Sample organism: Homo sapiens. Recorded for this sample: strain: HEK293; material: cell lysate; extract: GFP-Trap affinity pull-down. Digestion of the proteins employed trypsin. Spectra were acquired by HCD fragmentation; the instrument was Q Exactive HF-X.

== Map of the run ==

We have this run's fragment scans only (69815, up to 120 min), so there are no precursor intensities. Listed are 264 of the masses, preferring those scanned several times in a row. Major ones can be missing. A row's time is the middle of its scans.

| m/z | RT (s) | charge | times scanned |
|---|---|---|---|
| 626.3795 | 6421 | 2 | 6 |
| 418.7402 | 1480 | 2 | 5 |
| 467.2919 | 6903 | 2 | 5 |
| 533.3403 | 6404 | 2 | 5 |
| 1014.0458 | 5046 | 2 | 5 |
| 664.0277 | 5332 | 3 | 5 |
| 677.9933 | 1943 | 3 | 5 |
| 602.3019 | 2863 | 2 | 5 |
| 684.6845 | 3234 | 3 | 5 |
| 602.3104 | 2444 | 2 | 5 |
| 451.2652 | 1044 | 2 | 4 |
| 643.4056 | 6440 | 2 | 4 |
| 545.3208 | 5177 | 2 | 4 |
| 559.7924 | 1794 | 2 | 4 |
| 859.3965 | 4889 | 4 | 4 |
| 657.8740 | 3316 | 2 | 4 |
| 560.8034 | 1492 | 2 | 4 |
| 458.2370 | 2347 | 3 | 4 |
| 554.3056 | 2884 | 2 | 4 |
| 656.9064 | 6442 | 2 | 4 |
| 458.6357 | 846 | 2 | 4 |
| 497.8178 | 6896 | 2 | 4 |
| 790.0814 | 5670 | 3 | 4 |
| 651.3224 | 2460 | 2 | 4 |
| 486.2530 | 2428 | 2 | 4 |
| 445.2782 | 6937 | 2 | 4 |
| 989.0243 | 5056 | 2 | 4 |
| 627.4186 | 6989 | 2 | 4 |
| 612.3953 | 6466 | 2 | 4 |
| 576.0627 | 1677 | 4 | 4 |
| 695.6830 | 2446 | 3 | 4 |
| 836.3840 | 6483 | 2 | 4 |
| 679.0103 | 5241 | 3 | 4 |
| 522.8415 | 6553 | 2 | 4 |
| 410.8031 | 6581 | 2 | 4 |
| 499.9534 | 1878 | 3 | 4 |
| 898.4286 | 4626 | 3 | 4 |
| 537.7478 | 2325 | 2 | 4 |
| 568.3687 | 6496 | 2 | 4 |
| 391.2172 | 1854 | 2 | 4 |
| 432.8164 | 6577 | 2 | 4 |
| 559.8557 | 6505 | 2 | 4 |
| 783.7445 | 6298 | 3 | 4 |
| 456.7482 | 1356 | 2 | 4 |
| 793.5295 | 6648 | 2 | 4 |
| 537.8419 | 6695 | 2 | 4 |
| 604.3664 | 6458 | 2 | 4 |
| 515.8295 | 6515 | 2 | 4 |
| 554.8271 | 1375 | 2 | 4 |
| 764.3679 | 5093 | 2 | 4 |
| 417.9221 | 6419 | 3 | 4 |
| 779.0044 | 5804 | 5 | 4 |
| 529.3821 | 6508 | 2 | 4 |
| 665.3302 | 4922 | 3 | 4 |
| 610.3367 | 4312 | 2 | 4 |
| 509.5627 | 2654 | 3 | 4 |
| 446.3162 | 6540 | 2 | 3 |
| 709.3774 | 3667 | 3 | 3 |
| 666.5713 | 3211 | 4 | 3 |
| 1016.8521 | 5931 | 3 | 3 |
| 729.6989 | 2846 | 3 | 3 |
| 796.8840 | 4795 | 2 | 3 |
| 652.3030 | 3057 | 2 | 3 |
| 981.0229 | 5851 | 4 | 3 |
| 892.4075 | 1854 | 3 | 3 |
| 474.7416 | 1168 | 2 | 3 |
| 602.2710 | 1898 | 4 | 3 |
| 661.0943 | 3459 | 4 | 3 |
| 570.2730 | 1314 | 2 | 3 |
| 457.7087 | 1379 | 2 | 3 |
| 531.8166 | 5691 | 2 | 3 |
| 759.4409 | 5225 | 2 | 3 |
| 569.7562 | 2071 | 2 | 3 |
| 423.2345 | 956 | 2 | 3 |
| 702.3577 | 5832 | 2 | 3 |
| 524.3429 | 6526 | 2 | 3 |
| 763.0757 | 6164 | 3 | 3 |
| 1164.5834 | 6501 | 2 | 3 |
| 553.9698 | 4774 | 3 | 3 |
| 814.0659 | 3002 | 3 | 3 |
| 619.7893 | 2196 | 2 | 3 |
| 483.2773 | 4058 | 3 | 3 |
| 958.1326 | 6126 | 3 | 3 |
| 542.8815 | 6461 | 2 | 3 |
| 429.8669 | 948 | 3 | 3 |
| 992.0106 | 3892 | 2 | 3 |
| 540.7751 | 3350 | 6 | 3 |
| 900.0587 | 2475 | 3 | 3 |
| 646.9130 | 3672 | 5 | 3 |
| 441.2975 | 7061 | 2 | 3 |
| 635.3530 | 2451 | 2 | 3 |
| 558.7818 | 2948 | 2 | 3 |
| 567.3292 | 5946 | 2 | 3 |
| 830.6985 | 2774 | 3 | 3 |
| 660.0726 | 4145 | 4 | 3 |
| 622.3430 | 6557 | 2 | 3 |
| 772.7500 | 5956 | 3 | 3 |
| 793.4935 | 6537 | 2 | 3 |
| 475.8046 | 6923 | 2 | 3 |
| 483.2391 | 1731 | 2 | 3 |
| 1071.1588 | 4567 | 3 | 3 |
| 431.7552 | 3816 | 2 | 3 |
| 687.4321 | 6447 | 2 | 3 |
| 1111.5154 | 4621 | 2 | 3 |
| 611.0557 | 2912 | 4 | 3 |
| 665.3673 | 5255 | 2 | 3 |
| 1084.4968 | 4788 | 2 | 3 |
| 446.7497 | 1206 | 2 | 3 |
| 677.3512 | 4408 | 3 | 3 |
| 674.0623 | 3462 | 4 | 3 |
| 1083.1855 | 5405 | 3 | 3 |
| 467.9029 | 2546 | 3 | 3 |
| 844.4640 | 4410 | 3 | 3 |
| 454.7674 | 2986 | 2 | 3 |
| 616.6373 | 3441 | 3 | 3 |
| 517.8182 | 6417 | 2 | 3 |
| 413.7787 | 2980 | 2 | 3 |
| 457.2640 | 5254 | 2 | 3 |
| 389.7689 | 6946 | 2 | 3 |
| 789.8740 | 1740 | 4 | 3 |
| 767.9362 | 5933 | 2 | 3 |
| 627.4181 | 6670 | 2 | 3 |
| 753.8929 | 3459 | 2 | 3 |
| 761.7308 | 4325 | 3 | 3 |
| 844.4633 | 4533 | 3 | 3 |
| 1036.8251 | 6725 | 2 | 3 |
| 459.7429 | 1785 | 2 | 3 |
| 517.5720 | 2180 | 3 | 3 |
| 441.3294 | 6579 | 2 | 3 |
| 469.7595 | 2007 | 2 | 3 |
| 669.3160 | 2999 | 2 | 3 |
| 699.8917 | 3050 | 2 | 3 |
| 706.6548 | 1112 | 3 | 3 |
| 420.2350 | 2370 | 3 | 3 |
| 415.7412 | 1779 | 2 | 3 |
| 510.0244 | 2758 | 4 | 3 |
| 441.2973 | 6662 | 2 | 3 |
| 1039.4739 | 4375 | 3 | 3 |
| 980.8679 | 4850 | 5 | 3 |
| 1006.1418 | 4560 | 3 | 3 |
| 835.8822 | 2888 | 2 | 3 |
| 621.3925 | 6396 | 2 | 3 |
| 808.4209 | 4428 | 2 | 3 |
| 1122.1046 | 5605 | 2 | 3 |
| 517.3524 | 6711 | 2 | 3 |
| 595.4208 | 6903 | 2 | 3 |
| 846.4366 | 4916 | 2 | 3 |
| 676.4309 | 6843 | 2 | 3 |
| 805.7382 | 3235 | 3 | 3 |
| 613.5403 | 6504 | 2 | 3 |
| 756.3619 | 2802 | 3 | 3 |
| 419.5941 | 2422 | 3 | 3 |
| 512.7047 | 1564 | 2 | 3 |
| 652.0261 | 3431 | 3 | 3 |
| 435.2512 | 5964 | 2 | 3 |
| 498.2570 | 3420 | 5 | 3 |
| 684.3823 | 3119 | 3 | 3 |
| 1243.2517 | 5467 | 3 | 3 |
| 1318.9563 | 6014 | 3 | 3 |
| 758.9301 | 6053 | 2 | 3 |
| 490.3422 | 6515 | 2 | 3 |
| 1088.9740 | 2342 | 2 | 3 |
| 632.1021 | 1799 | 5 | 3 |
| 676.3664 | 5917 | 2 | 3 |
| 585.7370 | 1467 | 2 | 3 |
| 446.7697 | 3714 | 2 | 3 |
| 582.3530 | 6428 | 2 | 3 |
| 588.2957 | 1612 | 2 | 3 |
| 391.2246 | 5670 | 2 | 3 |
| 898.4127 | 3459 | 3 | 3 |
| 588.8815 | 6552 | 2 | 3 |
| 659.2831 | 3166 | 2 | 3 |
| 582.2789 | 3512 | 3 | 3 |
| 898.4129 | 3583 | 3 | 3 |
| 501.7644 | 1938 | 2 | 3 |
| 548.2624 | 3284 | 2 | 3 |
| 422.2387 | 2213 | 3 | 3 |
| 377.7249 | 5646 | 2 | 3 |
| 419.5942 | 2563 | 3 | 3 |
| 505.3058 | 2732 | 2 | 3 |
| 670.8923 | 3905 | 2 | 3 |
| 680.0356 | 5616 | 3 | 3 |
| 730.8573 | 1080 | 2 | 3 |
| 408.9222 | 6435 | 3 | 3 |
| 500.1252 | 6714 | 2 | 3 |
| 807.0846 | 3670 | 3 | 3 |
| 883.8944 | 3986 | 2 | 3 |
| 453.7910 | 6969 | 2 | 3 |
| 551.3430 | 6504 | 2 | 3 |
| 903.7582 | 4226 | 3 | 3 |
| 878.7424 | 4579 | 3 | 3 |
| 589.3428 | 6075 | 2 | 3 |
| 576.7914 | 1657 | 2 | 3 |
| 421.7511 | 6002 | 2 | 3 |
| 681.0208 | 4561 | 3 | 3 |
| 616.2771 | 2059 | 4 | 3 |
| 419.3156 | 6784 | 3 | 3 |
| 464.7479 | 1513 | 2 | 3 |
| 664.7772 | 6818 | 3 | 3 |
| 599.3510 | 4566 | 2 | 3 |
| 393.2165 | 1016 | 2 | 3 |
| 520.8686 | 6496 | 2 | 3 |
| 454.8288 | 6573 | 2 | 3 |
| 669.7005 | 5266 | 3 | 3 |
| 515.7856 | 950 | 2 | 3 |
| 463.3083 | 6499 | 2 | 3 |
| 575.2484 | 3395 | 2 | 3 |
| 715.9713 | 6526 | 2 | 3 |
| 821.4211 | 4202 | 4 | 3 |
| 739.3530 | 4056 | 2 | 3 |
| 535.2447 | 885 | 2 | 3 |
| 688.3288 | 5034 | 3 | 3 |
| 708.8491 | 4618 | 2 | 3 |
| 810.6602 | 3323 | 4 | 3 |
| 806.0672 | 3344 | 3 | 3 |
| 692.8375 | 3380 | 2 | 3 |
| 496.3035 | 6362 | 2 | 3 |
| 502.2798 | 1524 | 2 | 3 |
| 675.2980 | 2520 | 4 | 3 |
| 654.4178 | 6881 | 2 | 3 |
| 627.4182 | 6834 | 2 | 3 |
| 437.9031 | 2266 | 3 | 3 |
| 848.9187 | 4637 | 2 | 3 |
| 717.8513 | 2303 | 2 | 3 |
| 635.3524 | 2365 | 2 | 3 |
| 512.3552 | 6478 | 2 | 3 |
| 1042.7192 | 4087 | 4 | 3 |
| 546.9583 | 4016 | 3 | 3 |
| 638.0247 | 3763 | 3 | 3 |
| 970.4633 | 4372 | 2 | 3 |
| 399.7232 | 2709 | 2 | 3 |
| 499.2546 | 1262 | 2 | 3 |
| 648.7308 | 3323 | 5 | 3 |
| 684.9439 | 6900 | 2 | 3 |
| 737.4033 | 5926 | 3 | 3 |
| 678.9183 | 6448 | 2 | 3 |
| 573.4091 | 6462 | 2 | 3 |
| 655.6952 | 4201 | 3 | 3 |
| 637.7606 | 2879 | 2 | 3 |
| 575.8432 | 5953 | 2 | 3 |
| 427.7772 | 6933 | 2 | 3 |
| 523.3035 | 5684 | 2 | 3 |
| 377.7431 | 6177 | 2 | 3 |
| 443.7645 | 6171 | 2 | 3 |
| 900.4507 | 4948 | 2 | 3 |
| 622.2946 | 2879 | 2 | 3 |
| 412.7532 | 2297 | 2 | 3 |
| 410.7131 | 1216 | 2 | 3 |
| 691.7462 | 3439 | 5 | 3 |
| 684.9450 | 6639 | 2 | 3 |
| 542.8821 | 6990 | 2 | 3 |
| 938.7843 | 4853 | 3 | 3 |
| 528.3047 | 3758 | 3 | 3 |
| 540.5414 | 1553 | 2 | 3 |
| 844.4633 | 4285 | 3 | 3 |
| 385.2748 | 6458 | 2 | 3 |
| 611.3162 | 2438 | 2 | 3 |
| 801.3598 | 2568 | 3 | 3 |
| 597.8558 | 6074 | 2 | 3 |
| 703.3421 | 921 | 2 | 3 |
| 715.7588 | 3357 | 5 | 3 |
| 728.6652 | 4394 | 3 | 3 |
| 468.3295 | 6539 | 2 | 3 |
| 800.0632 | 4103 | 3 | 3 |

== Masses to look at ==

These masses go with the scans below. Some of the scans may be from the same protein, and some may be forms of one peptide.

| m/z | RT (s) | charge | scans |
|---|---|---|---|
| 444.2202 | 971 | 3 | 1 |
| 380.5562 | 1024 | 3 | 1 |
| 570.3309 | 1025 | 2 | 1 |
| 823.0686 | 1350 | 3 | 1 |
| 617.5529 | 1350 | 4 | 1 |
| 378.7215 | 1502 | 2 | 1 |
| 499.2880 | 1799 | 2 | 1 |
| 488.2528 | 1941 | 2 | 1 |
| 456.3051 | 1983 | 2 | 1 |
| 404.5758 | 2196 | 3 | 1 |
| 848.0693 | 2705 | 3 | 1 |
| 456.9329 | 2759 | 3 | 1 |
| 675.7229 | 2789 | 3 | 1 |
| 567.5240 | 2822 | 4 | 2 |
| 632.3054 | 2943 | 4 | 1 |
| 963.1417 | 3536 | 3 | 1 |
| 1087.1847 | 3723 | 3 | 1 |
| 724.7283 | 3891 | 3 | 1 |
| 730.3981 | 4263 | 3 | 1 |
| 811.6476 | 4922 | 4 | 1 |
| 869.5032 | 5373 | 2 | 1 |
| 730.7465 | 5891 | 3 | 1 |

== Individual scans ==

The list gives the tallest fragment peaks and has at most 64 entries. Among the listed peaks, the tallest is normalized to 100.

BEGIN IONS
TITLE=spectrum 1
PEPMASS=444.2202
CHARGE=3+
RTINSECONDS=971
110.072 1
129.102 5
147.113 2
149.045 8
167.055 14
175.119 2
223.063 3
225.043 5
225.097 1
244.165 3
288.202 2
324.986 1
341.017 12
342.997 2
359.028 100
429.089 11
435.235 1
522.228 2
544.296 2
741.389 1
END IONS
Putative peptide: REDGAAGDRDLR
Probability correct: 60%
Protein: Tubulin epsilon and delta complex protein 1 (TEDC1, Q86SX3), if the peptide is right
Peak annotations: {"y1": 175.119, "y2": 288.202, "b10++": 522.228}

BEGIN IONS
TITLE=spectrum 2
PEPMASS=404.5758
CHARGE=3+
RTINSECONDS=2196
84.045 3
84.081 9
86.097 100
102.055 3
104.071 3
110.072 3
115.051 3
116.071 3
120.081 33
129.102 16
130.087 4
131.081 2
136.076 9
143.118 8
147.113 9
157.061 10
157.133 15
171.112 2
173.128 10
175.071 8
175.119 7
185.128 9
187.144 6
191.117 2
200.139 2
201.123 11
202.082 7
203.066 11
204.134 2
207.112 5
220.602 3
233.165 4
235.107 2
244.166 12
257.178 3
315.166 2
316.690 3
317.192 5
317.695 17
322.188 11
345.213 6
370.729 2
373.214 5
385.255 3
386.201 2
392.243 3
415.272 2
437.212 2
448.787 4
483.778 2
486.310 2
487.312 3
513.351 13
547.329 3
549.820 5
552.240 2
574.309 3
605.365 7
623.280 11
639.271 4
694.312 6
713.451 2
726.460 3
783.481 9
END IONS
Putative peptide: ISDLGGGVPLRK
Probability correct: 99%
Protein: [Pyruvate dehydrogenase (acetyl-transferring)] kinase isozyme 3, mitochondrial (PDK3, Q15120)
Peak annotations: {"immonium K-NH3": 84.081, "immonium L/I": 86.097, "y1-H2O": 129.102, "y1-NH3": 130.087, "y1": 147.113, "a2": 173.128, "y3-NH3++": 200.139, "b2": 201.123, "y4++": 257.178, "y8++": 392.243, "y9++": 448.787, "y4": 513.351, "y11++": 549.820, "y7": 726.460, "y8": 783.481}

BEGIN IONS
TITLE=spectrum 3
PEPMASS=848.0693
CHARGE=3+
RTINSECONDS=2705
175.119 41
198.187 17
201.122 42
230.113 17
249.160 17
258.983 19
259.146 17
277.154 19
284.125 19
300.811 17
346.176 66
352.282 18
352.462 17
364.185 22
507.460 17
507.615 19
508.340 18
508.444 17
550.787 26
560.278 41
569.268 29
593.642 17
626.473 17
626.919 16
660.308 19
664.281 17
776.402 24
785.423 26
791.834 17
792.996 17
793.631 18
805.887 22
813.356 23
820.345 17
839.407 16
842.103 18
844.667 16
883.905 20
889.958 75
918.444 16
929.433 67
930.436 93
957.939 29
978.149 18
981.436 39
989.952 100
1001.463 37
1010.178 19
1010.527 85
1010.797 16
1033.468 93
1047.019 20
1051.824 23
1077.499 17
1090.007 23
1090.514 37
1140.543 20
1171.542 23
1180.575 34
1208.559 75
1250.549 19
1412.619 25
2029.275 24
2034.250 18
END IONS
Putative peptide: VTYLSPDAIEDTESQKAM[Oxidation]DKER
Probability correct: 90%
Protein: Secretion-regulating guanine nucleotide exchange factor (SERGEF, Q9UGK8)
Peak annotations: {"y1": 175.119, "b2": 201.122, "internal-PDA": 284.125, "b3-H2O": 346.176, "b3": 364.185, "y15++": 883.905, "y17-NH3++": 981.436, "y17++": 989.952, "y18-CH4SO++": 1001.463, "y18++": 1033.468, "y19++": 1090.007, "y19++ isotope": 1090.514, "y20++": 1171.542}

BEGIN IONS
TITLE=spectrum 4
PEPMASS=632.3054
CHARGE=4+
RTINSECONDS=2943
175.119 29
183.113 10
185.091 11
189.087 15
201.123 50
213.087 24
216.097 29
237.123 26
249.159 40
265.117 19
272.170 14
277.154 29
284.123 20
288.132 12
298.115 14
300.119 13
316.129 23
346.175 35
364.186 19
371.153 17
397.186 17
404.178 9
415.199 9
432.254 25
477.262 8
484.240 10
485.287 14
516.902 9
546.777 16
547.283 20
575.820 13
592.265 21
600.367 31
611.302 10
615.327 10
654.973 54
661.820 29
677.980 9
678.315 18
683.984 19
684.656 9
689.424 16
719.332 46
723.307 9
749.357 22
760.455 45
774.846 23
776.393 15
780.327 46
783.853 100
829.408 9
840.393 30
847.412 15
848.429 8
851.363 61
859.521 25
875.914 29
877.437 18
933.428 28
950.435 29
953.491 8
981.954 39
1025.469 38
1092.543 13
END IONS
Against scan 3, this peptide measures about 15.99 Da lighter. The peaks in common include scan 3's b2, b3 and y1. Shifted by that mass, divided by the ion's charge: scan 3's y15++ to 875.914, y17++ to 981.954, y18++ to 1025.469.
Putative peptide: VTYLSPDAIEDTESQKAMDKER
Probability correct: 99%
Protein: Secretion-regulating guanine nucleotide exchange factor (SERGEF, Q9UGK8)
Peak annotations: {"y1": 175.119, "b2-H2O": 183.113, "internal-SP": 185.091, "b2": 201.123, "internal-PD": 213.087, "internal-SQ": 216.097, "internal-TY-CO": 237.123, "internal-YL-CO": 249.159, "internal-TY": 265.117, "internal-YL": 277.154, "internal-PDA": 284.123, "internal-SPD": 300.119, "b3-H2O": 346.175, "b3": 364.186, "internal-SPDA": 371.153, "y3": 432.254, "y9++": 546.777, "y4": 547.283, "y10++": 611.302, "y17+++": 654.973, "y11++": 661.820, "y5": 678.315, "y18+++": 683.984, "y12++": 719.332, "y6": 749.357, "y13-H2O++": 774.846, "y13++": 783.853, "b8-H2O": 829.408, "y14++": 840.393, "b8": 847.412, "y15++": 875.914, "y16++": 933.428, "y17++": 981.954, "y18++": 1025.469, "y9": 1092.543}

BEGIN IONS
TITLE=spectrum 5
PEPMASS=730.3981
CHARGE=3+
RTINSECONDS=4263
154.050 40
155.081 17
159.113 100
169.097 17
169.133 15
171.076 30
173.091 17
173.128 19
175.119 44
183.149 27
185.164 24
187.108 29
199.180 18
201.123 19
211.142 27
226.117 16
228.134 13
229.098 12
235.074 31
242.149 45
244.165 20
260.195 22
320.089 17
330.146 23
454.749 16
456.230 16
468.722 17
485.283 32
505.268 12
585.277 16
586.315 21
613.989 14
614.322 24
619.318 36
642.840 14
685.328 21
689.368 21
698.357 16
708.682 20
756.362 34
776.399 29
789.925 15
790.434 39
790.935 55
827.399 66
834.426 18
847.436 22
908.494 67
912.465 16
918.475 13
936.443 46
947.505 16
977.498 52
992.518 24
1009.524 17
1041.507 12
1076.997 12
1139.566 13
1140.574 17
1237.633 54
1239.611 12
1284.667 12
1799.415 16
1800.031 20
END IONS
Putative peptide: IQQALTSPLPMTPILEGSHR
Probability correct: 90%
Protein: Phosphatase and actin regulator 4 (PHACTR4, Q8IZ21)
Peak annotations: {"y1": 175.119, "b2": 242.149, "internal-PMT": 330.146, "y8++": 454.749, "y4": 456.230, "y9++": 505.268, "y5": 585.277, "y11++": 619.318, "y6": 698.357, "y8": 908.494, "y9-NH3": 992.518, "y9": 1009.524, "y10": 1140.574, "y11": 1237.633}

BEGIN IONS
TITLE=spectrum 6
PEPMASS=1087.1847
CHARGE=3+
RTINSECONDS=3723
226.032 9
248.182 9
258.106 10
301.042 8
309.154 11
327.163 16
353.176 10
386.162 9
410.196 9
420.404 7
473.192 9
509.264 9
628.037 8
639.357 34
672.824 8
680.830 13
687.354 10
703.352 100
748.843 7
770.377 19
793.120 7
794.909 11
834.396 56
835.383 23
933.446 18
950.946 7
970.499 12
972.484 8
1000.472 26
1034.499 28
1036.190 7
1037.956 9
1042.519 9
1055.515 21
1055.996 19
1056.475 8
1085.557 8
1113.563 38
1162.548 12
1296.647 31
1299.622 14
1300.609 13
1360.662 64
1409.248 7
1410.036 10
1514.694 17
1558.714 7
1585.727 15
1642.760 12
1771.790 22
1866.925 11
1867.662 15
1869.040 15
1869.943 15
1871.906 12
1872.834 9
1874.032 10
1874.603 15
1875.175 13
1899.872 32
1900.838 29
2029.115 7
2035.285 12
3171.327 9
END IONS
Putative peptide: AADGPGDRFIIGESQAGEQPTQTVMPGQVM[Oxidation]R
Probability correct: 80%
Could also be: AADGPGDRFIIGESQAGEQPTQTVM[Oxidation]PGQVMR (confidence 5%)
These differ only in where the modification sits.
Protein: Gephyrin (GPHN, Q9NQX3)
Peak annotations, taking the likeliest candidate: {"b3": 258.106, "internal-QPT-H2O": 309.154, "internal-QPT": 327.163, "internal-QAGE": 386.162, "y12++": 680.830, "y6": 703.352, "b15-H2O++": 748.843, "y7": 834.396, "y8": 933.446, "y9-CH4SO": 970.499, "b10": 1000.472, "y9": 1034.499, "a11": 1085.557, "b11": 1113.563, "y10": 1162.548, "b13": 1299.622, "y12": 1360.662, "b15": 1514.694, "y30-H2O++": 1585.727, "b17": 1642.760, "b18": 1771.790, "b19": 1899.872}

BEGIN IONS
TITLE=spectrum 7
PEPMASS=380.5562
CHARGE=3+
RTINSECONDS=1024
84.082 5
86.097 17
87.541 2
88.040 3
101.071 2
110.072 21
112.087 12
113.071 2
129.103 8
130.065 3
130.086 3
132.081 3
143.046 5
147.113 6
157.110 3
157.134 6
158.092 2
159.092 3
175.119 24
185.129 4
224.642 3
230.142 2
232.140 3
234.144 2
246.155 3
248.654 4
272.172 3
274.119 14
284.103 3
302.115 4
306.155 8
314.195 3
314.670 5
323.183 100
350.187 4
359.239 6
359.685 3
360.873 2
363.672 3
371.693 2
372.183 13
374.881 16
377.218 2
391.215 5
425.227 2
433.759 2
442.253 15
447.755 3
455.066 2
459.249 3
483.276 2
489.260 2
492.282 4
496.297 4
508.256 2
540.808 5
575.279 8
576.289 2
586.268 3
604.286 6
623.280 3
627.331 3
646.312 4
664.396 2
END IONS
Putative peptide: RRYPAHLAR
Probability correct: 99%
Protein: dCTP pyrophosphatase 1 (DCTPP1, Q9H773)
Peak annotations: {"immonium L/I": 86.097, "immonium H": 110.072, "immonium R-NH3": 112.087, "b2++": 157.110, "y1-NH3": 158.092, "y1": 175.119, "y2": 246.155, "y4++": 248.654, "internal-PAH": 306.155, "y3": 359.239, "precursor-NH3+++": 374.881, "b6++": 391.215, "b7++": 447.755, "b3-NH3": 459.249, "b8++": 483.276, "y8++": 492.282, "y4": 496.297, "b5-NH3": 627.331, "y6": 664.396}

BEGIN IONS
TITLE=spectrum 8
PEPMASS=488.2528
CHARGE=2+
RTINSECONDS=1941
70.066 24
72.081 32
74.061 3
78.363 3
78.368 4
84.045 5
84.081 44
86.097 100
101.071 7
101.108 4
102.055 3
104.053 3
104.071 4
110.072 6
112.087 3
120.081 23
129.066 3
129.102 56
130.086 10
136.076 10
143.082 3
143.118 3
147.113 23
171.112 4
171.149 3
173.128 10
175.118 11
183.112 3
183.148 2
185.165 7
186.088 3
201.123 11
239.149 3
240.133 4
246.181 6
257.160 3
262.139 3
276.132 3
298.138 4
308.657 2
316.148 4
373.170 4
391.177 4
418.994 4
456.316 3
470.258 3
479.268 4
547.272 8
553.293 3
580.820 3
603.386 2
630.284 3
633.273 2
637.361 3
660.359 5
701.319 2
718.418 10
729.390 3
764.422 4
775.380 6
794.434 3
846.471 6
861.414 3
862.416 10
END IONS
Putative peptide: LSDIGVEDK
Probability correct: 99%
Protein: Zinc finger protein 503 (ZNF503, Q96F45)
Peak annotations: {"immonium V": 72.081, "immonium E-H2O": 84.045, "immonium K-NH3": 84.081, "immonium L/I": 86.097, "immonium K": 101.108, "immonium E": 102.055, "y1-H2O": 129.102, "y1-NH3": 130.086, "internal-IG-CO": 143.118, "y1": 147.113, "internal-IG": 171.112, "a2": 173.128, "b2-H2O": 183.112, "b2": 201.123, "y2": 262.139, "b3-H2O": 298.138, "b3": 316.148, "y3-H2O": 373.170, "y3": 391.177, "y5": 547.272, "y6": 660.359, "y7": 775.380, "y8": 862.416}

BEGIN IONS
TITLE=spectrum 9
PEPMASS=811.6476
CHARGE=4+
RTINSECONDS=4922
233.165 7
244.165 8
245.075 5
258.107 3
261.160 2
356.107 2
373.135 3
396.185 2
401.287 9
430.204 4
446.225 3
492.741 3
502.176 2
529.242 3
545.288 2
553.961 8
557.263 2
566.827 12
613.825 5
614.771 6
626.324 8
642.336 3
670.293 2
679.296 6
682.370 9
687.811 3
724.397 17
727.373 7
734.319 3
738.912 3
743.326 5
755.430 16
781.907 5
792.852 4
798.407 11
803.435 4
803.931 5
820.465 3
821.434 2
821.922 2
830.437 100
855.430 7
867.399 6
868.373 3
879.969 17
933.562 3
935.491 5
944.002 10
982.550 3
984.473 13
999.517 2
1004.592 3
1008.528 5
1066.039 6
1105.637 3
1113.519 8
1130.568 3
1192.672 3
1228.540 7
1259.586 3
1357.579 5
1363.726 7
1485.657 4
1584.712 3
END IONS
Putative peptide: SGERPVTAGEEDEQVPDSIDAREIFDLIR
Probability correct: 99%
Protein: Cytosolic iron-sulfur assembly component 2B (CIAO2B, Q9Y3D0)
Peak annotations: {"internal-IF-CO": 233.165, "internal-ED": 245.075, "internal-EQ": 258.107, "internal-IF": 261.160, "internal-DEQ": 373.135, "y3": 401.287, "b4": 430.204, "b10++": 492.741, "internal-EDEQ": 502.176, "y14+++": 553.961, "b11++": 557.263, "y9++": 566.827, "b12++": 614.771, "b6": 626.324, "b13-H2O++": 670.293, "b13++": 679.296, "y12++": 724.397, "b7": 727.373, "b14-H2O++": 734.319, "b14++": 743.326, "y13++": 781.907, "b15++": 792.852, "b8": 798.407, "y14-H2O++": 821.434, "y14-NH3++": 821.922, "y14++": 830.437, "b9": 855.430, "y15++": 879.969, "y16-NH3++": 935.491, "y16++": 944.002, "b10": 984.473, "y17-H2O++": 999.517, "y17++": 1008.528, "y18++": 1066.039, "b11": 1113.519, "y19++": 1130.568, "b12": 1228.540, "b13": 1357.579, "b14": 1485.657, "b15": 1584.712}

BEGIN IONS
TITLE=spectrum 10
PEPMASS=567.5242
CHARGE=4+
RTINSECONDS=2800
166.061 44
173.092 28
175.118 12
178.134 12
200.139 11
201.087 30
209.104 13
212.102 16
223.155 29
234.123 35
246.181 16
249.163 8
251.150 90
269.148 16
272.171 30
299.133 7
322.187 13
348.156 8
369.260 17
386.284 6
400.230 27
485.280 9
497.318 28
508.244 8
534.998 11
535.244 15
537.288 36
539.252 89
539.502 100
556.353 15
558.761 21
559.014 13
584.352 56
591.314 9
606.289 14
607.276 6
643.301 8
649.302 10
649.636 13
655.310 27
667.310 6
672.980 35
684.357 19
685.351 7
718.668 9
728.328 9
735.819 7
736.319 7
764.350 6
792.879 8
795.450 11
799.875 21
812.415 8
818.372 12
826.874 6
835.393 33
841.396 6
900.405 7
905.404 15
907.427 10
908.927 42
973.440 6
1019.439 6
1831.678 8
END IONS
Putative peptide: LHAEFAAERDWEQFHQPR
Probability correct: 99%
Protein: dCTP pyrophosphatase 1 (DCTPP1, Q9H773)
Peak annotations: {"internal-AE-CO": 173.092, "y1": 175.118, "internal-AE": 201.087, "internal-HA": 209.104, "a2": 223.155, "b2": 251.150, "y4++": 269.148, "y2": 272.171, "b3": 322.187, "internal-AEF": 348.156, "y3": 400.230, "y4": 537.288, "y17++++": 539.252, "y17++++ isotope": 539.502, "y14+++": 606.289, "y15+++": 649.302, "y15+++ isotope": 649.636, "y16+++": 672.980, "y5": 684.357, "y17+++": 718.668, "b12++": 728.328, "y11++": 764.350, "y12++": 799.875, "y6": 812.415, "y13-NH3++": 826.874, "y13++": 835.393, "y14-NH3++": 900.405, "y14++": 908.927, "y15++": 973.440}

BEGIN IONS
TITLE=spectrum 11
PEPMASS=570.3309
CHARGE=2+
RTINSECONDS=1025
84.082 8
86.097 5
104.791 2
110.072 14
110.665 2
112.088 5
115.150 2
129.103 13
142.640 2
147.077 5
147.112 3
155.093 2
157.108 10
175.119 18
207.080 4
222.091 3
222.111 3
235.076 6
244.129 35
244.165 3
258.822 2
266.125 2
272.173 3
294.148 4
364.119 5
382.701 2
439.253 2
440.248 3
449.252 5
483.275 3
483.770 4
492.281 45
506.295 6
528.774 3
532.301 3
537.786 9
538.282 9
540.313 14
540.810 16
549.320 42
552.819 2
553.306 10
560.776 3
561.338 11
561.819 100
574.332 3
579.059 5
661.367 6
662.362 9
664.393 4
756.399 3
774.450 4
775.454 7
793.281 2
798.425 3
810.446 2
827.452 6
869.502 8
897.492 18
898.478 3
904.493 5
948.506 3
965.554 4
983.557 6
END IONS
Same neutral mass as scan 7, in a different charge state and at about the same time. Shared peaks include that scan's b8++, y1, y6 and y8++.
Putative peptide: RRYPAHLAR
Probability correct: 95%
Protein: dCTP pyrophosphatase 1 (DCTPP1, Q9H773)
Peak annotations: {"immonium L/I": 86.097, "immonium H": 110.072, "immonium R-NH3": 112.088, "y1-H2O": 157.108, "y1": 175.119, "b6-NH3++": 382.701, "b8++": 483.275, "y8-NH3++": 483.770, "y8++": 492.281, "precursor-NH3++": 561.819, "y6": 664.393, "y7": 827.452, "y8": 983.557}

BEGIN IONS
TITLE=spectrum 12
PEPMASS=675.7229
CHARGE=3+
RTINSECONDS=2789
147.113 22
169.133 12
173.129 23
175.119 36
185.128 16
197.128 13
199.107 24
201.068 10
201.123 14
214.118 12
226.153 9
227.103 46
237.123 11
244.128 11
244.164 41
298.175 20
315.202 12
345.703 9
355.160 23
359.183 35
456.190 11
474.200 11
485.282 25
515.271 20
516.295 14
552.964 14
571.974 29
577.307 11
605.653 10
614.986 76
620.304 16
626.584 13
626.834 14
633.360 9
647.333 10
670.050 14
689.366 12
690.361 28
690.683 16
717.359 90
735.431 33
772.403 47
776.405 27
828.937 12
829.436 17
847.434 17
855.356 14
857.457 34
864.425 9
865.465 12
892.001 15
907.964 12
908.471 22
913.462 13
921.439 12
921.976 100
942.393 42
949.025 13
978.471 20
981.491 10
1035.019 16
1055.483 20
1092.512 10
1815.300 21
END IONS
Putative peptide: KNANKPLLDEIVPVYRR
Probability correct: 90%
Protein: Golgi resident protein GCP60 (ACBD3, Q9H3P7)
Peak annotations: {"y1": 175.119, "y5++": 345.703, "y8++": 516.295, "precursor-NH3+++": 670.050, "y12++": 735.431, "y15++": 892.001, "y16++": 949.025}
Probably co-isolated: REYKPKPREPFDLGEPEQSNGGFPCTTAPK/5 at m/z 675.93, with y1 147.113, y2 244.164, y3 315.202, b4 577.307, y6 620.304, y8 864.425, y9 921.439

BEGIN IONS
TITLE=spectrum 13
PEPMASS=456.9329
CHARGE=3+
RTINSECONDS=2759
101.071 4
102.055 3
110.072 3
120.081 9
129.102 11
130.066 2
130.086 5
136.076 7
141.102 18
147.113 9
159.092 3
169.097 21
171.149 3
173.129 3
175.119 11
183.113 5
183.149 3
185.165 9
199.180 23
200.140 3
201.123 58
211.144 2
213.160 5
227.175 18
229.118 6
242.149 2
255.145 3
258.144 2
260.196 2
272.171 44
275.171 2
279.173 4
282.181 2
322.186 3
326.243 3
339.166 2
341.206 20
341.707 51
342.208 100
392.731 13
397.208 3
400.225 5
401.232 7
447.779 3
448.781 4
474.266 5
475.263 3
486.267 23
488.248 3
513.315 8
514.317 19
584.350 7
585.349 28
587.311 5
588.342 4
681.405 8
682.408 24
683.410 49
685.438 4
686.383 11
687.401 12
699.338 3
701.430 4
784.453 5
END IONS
Putative peptide: LRTDVPGELLQK
Probability correct: 90%
Protein: DNA repair protein XRCC3 (XRCC3, O43542)
Peak annotations: {"immonium Q": 101.071, "immonium E": 102.055, "y1-H2O": 129.102, "y1-NH3": 130.086, "y1": 147.113, "y2-NH3": 258.144, "y2": 275.171, "y7++": 392.731, "b4": 486.267, "y6": 687.401, "y7": 784.453}
Probably co-isolated: LLVVTDPR/2 at m/z 456.78, with y1 175.119, b2 227.175, y2 272.171, b3 326.243, y4 488.248, y5 587.311, y6 686.383

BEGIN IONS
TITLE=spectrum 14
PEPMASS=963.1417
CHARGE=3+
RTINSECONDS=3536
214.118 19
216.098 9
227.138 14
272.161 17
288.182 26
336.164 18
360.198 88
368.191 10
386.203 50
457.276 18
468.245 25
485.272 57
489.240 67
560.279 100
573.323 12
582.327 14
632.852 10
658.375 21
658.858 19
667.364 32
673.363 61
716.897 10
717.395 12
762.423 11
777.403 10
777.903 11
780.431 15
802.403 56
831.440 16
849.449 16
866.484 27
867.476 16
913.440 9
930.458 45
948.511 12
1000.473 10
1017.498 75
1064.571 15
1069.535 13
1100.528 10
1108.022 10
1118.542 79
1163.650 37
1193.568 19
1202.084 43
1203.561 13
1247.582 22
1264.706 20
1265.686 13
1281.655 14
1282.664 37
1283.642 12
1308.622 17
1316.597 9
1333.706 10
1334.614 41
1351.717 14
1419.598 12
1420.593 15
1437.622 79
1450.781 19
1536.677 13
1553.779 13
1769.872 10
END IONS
Putative peptide: TAVNVPRQPTVTSVCSETSQELAEGQR
Probability correct: 99%
Protein: PDZ and LIM domain protein 5 (PDLIM5, Q96HC4)
Peak annotations: {"internal-VN": 214.118, "internal-SQ": 216.098, "b3": 272.161, "y3": 360.198, "b4-H2O": 368.191, "b4": 386.203, "a5": 457.276, "b5-NH3": 468.245, "b5": 485.272, "y4": 489.240, "y5": 560.279, "b11-H2O++": 573.323, "b6": 582.327, "b12++": 632.852, "b13-H2O++": 667.364, "y6": 673.363, "b14-H2O++": 716.897, "b14-NH3++": 717.395, "b15++": 777.403, "b15++ isotope": 777.903, "y7": 802.403, "b8-NH3": 849.449, "b8": 866.484, "y8-NH3": 913.440, "y8": 930.458, "y9-NH3": 1000.473, "y9": 1017.498, "b10": 1064.571, "y10-H2O": 1100.528, "b21++": 1108.022, "y10": 1118.542, "b11": 1163.650, "y22-NH3++": 1193.568, "y22++": 1202.084, "y11": 1247.582, "b12": 1264.706, "y24++": 1308.622, "y12-H2O": 1316.597, "b13-H2O": 1333.706, "y12": 1334.614, "b13": 1351.717, "y13-H2O": 1419.598, "y13-NH3": 1420.593, "y13": 1437.622, "b14": 1450.781, "y14": 1536.677, "b17": 1769.872}

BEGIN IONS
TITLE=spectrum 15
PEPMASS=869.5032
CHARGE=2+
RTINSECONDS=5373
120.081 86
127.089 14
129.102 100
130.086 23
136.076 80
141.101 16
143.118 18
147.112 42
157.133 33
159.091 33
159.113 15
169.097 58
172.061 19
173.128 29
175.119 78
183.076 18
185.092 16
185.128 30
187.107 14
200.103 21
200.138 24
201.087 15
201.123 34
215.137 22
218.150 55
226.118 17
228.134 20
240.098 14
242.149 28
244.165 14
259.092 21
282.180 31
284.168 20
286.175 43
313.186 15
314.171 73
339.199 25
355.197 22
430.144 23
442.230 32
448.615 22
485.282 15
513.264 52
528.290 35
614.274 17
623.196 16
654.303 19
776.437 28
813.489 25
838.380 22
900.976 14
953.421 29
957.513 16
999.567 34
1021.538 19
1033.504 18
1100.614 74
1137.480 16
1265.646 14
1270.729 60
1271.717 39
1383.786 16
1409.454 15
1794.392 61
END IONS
Putative peptide: VSPALGITWANQLLVR
Probability correct: 90%
Protein: DNA repair protein XRCC3 (XRCC3, O43542)
Peak annotations: {"immonium W": 159.091, "a2": 159.113, "b2-H2O": 169.097, "y1": 175.119, "b2": 187.107, "internal-ALG": 242.149, "internal-PAL": 282.180, "internal-PALG": 339.199, "b4": 355.197, "y7": 813.489, "y8": 999.567, "y9": 1100.614, "y11": 1270.729, "y12": 1383.786}

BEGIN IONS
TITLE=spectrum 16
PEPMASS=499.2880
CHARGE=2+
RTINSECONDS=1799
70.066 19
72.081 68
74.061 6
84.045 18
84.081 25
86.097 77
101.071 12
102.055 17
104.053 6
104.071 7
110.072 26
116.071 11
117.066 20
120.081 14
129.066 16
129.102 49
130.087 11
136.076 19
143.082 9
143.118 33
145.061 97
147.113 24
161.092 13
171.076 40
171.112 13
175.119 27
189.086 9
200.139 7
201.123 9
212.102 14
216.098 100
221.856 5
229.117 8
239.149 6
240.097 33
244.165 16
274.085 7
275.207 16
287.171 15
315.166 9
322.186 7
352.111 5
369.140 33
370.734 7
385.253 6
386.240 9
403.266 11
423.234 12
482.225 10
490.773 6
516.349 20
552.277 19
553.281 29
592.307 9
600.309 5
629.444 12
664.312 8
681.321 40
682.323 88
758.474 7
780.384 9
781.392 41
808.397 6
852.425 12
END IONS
Putative peptide: [Gln->pyro-Glu]-QQELIQKK
Probability correct: 99%
Protein: ATP-dependent DNA helicase Q1 (RECQL, P46063)
Peak annotations: {"a1": 84.045, "immonium K-NH3": 84.081, "immonium L/I": 86.097, "immonium Q": 101.071, "immonium E": 102.055, "y1-H2O": 129.102, "y1-NH3": 130.087, "y1": 147.113, "a2": 212.102, "b2": 240.097, "y2": 275.207, "b3-NH3": 352.111, "b3": 369.140, "y6-H2O++": 370.734, "y3-H2O": 385.253, "y3-NH3": 386.240, "y3": 403.266, "b4": 482.225, "precursor-NH3++": 490.773, "y4": 516.349, "y6": 758.474}
Probably co-isolated: SGAVEETFR/2 at m/z 498.24, with b2 145.061, y1 175.119, b3 216.098, b4 315.166, y2 322.186, y3 423.234, y4 552.277, y5 681.321, y6 780.384

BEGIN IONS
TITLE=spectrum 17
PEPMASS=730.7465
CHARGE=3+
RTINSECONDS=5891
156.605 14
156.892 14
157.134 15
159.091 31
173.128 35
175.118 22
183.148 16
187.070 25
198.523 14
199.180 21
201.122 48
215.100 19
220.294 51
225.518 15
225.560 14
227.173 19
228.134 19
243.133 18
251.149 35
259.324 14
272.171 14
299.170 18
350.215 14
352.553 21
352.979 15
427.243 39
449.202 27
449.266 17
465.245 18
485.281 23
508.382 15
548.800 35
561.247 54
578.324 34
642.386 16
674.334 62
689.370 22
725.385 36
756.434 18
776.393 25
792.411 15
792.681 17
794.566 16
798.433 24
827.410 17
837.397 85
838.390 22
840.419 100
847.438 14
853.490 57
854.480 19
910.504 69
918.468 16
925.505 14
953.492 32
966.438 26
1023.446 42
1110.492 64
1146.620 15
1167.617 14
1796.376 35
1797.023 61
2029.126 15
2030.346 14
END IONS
Putative peptide: LGVGETLGALNAALGPGGPVWIK
Probability correct: 90%
Protein: DALR anticodon-binding domain-containing protein 3 (DALRD3, Q5D0E6)
Peak annotations: {"immonium W": 159.091, "y6++": 350.215, "y8++": 427.243, "y5": 642.386, "y7": 756.434, "b9": 798.433, "y8": 853.490, "y9": 910.504, "b13": 1167.617}

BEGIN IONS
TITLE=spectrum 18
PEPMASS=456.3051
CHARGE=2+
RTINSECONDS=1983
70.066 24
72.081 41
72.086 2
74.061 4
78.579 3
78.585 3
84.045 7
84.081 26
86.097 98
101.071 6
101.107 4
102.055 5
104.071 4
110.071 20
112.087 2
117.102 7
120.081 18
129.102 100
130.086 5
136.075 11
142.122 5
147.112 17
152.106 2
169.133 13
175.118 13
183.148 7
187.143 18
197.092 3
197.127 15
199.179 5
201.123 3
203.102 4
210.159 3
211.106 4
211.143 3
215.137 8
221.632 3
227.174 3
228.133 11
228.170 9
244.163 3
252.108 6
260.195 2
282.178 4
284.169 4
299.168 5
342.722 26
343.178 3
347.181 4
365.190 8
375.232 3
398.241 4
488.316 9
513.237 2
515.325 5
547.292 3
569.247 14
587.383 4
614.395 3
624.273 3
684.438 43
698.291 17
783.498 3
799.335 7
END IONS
Putative peptide: KVPVLLSR
Probability correct: 99%
Protein: DNA repair protein XRCC3 (XRCC3, O43542)
Peak annotations: {"immonium P": 70.066, "immonium V": 72.081, "immonium K-NH3": 84.081, "immonium L/I": 86.097, "a1": 101.107, "immonium R-NH3": 112.087, "y1": 175.118, "b2-H2O": 210.159, "b2-NH3": 211.143, "b2": 228.170, "y6++": 342.722, "y3": 375.232, "y4": 488.316, "y5": 587.383, "y6": 684.438, "y7": 783.498}

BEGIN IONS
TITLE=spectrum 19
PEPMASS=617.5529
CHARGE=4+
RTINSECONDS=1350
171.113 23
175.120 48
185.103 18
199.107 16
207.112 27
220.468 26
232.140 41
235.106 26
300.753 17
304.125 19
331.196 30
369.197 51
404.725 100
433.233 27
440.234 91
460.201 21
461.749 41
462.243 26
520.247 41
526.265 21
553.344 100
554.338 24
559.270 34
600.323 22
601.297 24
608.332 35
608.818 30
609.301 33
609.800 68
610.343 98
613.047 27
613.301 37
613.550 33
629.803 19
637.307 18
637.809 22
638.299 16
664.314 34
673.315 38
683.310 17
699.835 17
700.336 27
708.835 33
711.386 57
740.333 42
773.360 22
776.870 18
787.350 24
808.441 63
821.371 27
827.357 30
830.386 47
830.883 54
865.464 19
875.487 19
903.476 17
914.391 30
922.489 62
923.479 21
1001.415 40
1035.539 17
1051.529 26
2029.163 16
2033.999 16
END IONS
Putative peptide: KDTDVGGGGKGTGGASAEGGPTGLAHGR
Probability correct: 99%
Protein: Zinc finger protein 503 (ZNF503, Q96F45)
Peak annotations: {"internal-GL": 171.113, "y1": 175.120, "y3++": 185.103, "internal-PT": 199.107, "y2": 232.140, "y3": 369.197, "y8++": 404.725, "y9++": 433.233, "y4": 440.234, "b4": 460.201, "y10++": 461.749, "y11++": 526.265, "b5": 559.270, "y6": 610.343, "precursor-H2O++++": 613.047, "precursor-NH3++++": 613.301, "precursor-NH3++++ isotope": 613.550, "b15++": 629.803, "b16-H2O++": 664.314, "b7": 673.315, "b17-H2O++": 699.835, "b25+++": 700.336, "b17++": 708.835, "y7": 711.386, "b18++": 773.360, "y18++": 776.870, "b9": 787.350, "y8": 808.441, "b20-H2O++": 821.371, "b20++": 830.386, "b20++ isotope": 830.883, "y9": 865.464, "y10": 922.489, "y11": 1051.529}
Probably co-isolated: FSSSSGYGGGSSR/2 at m/z 618.27, with b2 235.106, y6 520.247, y7 683.310, y8 740.333, y9 827.357, y10 914.391

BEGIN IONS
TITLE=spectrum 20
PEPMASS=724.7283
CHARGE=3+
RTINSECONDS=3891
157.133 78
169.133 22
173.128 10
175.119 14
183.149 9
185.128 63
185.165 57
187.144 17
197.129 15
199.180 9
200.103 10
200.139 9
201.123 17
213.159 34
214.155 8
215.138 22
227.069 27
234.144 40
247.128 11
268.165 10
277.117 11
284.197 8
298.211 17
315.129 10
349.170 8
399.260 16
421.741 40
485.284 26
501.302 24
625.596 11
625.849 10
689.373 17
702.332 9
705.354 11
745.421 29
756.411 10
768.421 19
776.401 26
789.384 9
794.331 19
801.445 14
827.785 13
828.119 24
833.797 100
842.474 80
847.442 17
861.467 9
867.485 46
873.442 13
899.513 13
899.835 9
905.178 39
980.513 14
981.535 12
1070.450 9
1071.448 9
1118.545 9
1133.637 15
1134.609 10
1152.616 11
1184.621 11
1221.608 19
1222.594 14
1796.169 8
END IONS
Putative peptide: VLAQDVYAKDNLPPFPASVK
Probability correct: 90%
Protein: Gephyrin (GPHN, Q9NQX3)
Peak annotations: {"a2": 185.165, "b2": 213.159, "b3": 284.197, "internal-AQD": 315.129, "y8++": 421.741, "y5": 501.302, "y7": 745.421, "y8": 842.474, "y18++": 980.513, "y11": 1184.621}

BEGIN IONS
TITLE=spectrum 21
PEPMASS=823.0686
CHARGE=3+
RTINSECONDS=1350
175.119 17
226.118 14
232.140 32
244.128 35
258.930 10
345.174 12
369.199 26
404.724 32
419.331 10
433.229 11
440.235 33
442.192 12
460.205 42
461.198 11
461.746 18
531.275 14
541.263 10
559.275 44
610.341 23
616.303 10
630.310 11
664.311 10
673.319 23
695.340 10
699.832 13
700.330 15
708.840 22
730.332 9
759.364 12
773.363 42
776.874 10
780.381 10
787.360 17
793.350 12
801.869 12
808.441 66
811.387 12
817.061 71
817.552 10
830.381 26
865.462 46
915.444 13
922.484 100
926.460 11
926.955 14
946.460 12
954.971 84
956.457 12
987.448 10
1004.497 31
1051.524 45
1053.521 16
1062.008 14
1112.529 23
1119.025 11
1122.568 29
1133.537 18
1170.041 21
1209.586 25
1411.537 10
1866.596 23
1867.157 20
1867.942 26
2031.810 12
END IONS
Same neutral mass as scan 19, at another charge and at about the same time. Shared peaks include scan 19's y8, y8++, y9, y9++, y10, y10++, y11 and y18++.
Putative peptide: KDTDVGGGGKGTGGASAEGGPTGLAHGR
Probability correct: 99%
Protein: Zinc finger protein 503 (ZNF503, Q96F45)
Peak annotations: {"y1": 175.119, "b2-H2O": 226.118, "y2": 232.140, "b2": 244.128, "b3": 345.174, "y3": 369.199, "y8++": 404.724, "y9++": 433.229, "y4": 440.235, "b4-H2O": 442.192, "b4": 460.205, "y10++": 461.746, "a5": 531.275, "b5-H2O": 541.263, "b5": 559.275, "y6": 610.341, "b6": 616.303, "b16-H2O++": 664.311, "b7": 673.319, "b17-H2O++": 699.832, "b17-NH3++": 700.330, "b17++": 708.840, "b8": 730.332, "a9": 759.364, "b18++": 773.363, "y18++": 776.874, "b9": 787.360, "b19-NH3++": 793.350, "b19++": 801.869, "y8": 808.441, "precursor-H2O+++": 817.061, "b20++": 830.381, "y9": 865.462, "b10": 915.444, "y10": 922.484, "y22++": 926.460, "y22++ isotope": 926.955, "y23-NH3++": 946.460, "y23++": 954.971, "y24++": 1004.497, "y11": 1051.524, "y25++": 1062.008, "y26++": 1112.529, "y12": 1122.568, "y27++": 1170.041, "y13": 1209.586}

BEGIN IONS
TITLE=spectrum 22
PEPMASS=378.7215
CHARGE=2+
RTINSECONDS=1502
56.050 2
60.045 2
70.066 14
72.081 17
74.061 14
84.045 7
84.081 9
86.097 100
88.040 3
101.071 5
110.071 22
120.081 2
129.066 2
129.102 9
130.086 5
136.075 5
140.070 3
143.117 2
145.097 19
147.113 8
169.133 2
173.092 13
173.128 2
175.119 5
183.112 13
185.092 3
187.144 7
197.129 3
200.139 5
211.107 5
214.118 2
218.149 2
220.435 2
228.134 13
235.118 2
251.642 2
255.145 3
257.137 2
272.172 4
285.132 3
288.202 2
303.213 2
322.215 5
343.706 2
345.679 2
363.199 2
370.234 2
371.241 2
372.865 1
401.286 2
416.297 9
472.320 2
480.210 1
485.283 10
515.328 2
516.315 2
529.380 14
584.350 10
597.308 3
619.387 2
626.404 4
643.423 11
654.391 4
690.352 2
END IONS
Putative peptide: TAVNVPR
Probability correct: 99%
Protein: PDZ and LIM domain protein 5 (PDLIM5, Q96HC4)
Peak annotations: {"immonium P": 70.066, "immonium V": 72.081, "a1": 74.061, "a2": 145.097, "b2": 173.092, "y1": 175.119, "y2-NH3": 255.145, "y2": 272.172, "y3": 371.241, "y4": 485.283, "y5": 584.350}

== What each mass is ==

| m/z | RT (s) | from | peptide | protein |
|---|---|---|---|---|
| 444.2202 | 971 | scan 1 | REDGAAGDRDLR (uncertain) | TEDC1, if the peptide is right |
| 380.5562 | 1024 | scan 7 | RRYPAHLAR | DCTPP1 |
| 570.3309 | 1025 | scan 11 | RRYPAHLAR | DCTPP1 |
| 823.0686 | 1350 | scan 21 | KDTDVGGGGKGTGGASAEGGPTGLAHGR | ZNF503 |
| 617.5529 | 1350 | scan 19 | KDTDVGGGGKGTGGASAEGGPTGLAHGR | ZNF503 |
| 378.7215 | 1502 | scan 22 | TAVNVPR | PDLIM5 |
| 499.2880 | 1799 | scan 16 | [Gln->pyro-Glu]-QQELIQKK | RECQL |
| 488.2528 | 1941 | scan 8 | LSDIGVEDK | ZNF503 |
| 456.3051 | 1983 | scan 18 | KVPVLLSR | XRCC3 |
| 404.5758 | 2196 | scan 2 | ISDLGGGVPLRK | PDK3 |
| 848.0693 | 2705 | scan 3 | VTYLSPDAIEDTESQKAM[Oxidation]DKER | SERGEF |
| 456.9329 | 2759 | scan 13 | LRTDVPGELLQK | XRCC3 |
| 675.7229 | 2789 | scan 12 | KNANKPLLDEIVPVYRR | ACBD3 |
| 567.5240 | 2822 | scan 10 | LHAEFAAERDWEQFHQPR | DCTPP1 |
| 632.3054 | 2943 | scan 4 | VTYLSPDAIEDTESQKAMDKER | SERGEF |
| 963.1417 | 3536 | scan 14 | TAVNVPRQPTVTSVCSETSQELAEGQR | PDLIM5 |
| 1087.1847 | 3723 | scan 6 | AADGPGDRFIIGESQAGEQPTQTVMPGQVM[Oxidation]R (site uncertain) | GPHN |
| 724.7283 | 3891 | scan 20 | VLAQDVYAKDNLPPFPASVK | GPHN |
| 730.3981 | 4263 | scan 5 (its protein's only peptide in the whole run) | IQQALTSPLPMTPILEGSHR | PHACTR4 (rests on one peptide) |
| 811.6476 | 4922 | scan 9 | SGERPVTAGEEDEQVPDSIDAREIFDLIR | CIAO2B |
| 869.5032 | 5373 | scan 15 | VSPALGITWANQLLVR | XRCC3 |
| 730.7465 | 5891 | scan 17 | LGVGETLGALNAALGPGGPVWIK | DALRD3 |

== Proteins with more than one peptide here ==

- Scans 6 and 20: 2 peptides of Gephyrin (GPHN, Q9NQX3). These scans cover residues 354-373 and 380-410 of its 736 residues.
- Scans 7, 10 and 11: 2 peptides of dCTP pyrophosphatase 1 (DCTPP1, Q9H773). These scans cover residues 37-54 and 127-135 of its 170 residues.
- Scans 8, 19 and 21: 2 peptides of Zinc finger protein 503 (ZNF503, Q96F45). These scans cover residues 164-172 and 256-283 of its 646 residues.
- Scans 13, 15 and 18: 3 peptides of DNA repair protein XRCC3 (XRCC3, O43542). These scans cover residues 161-172, 197-204 and 280-295 of its 346 residues.
- Scans 14 and 22: 2 peptides of PDZ and LIM domain protein 5 (PDLIM5, Q96HC4). These scans cover residues 199-225 of its 596 residues.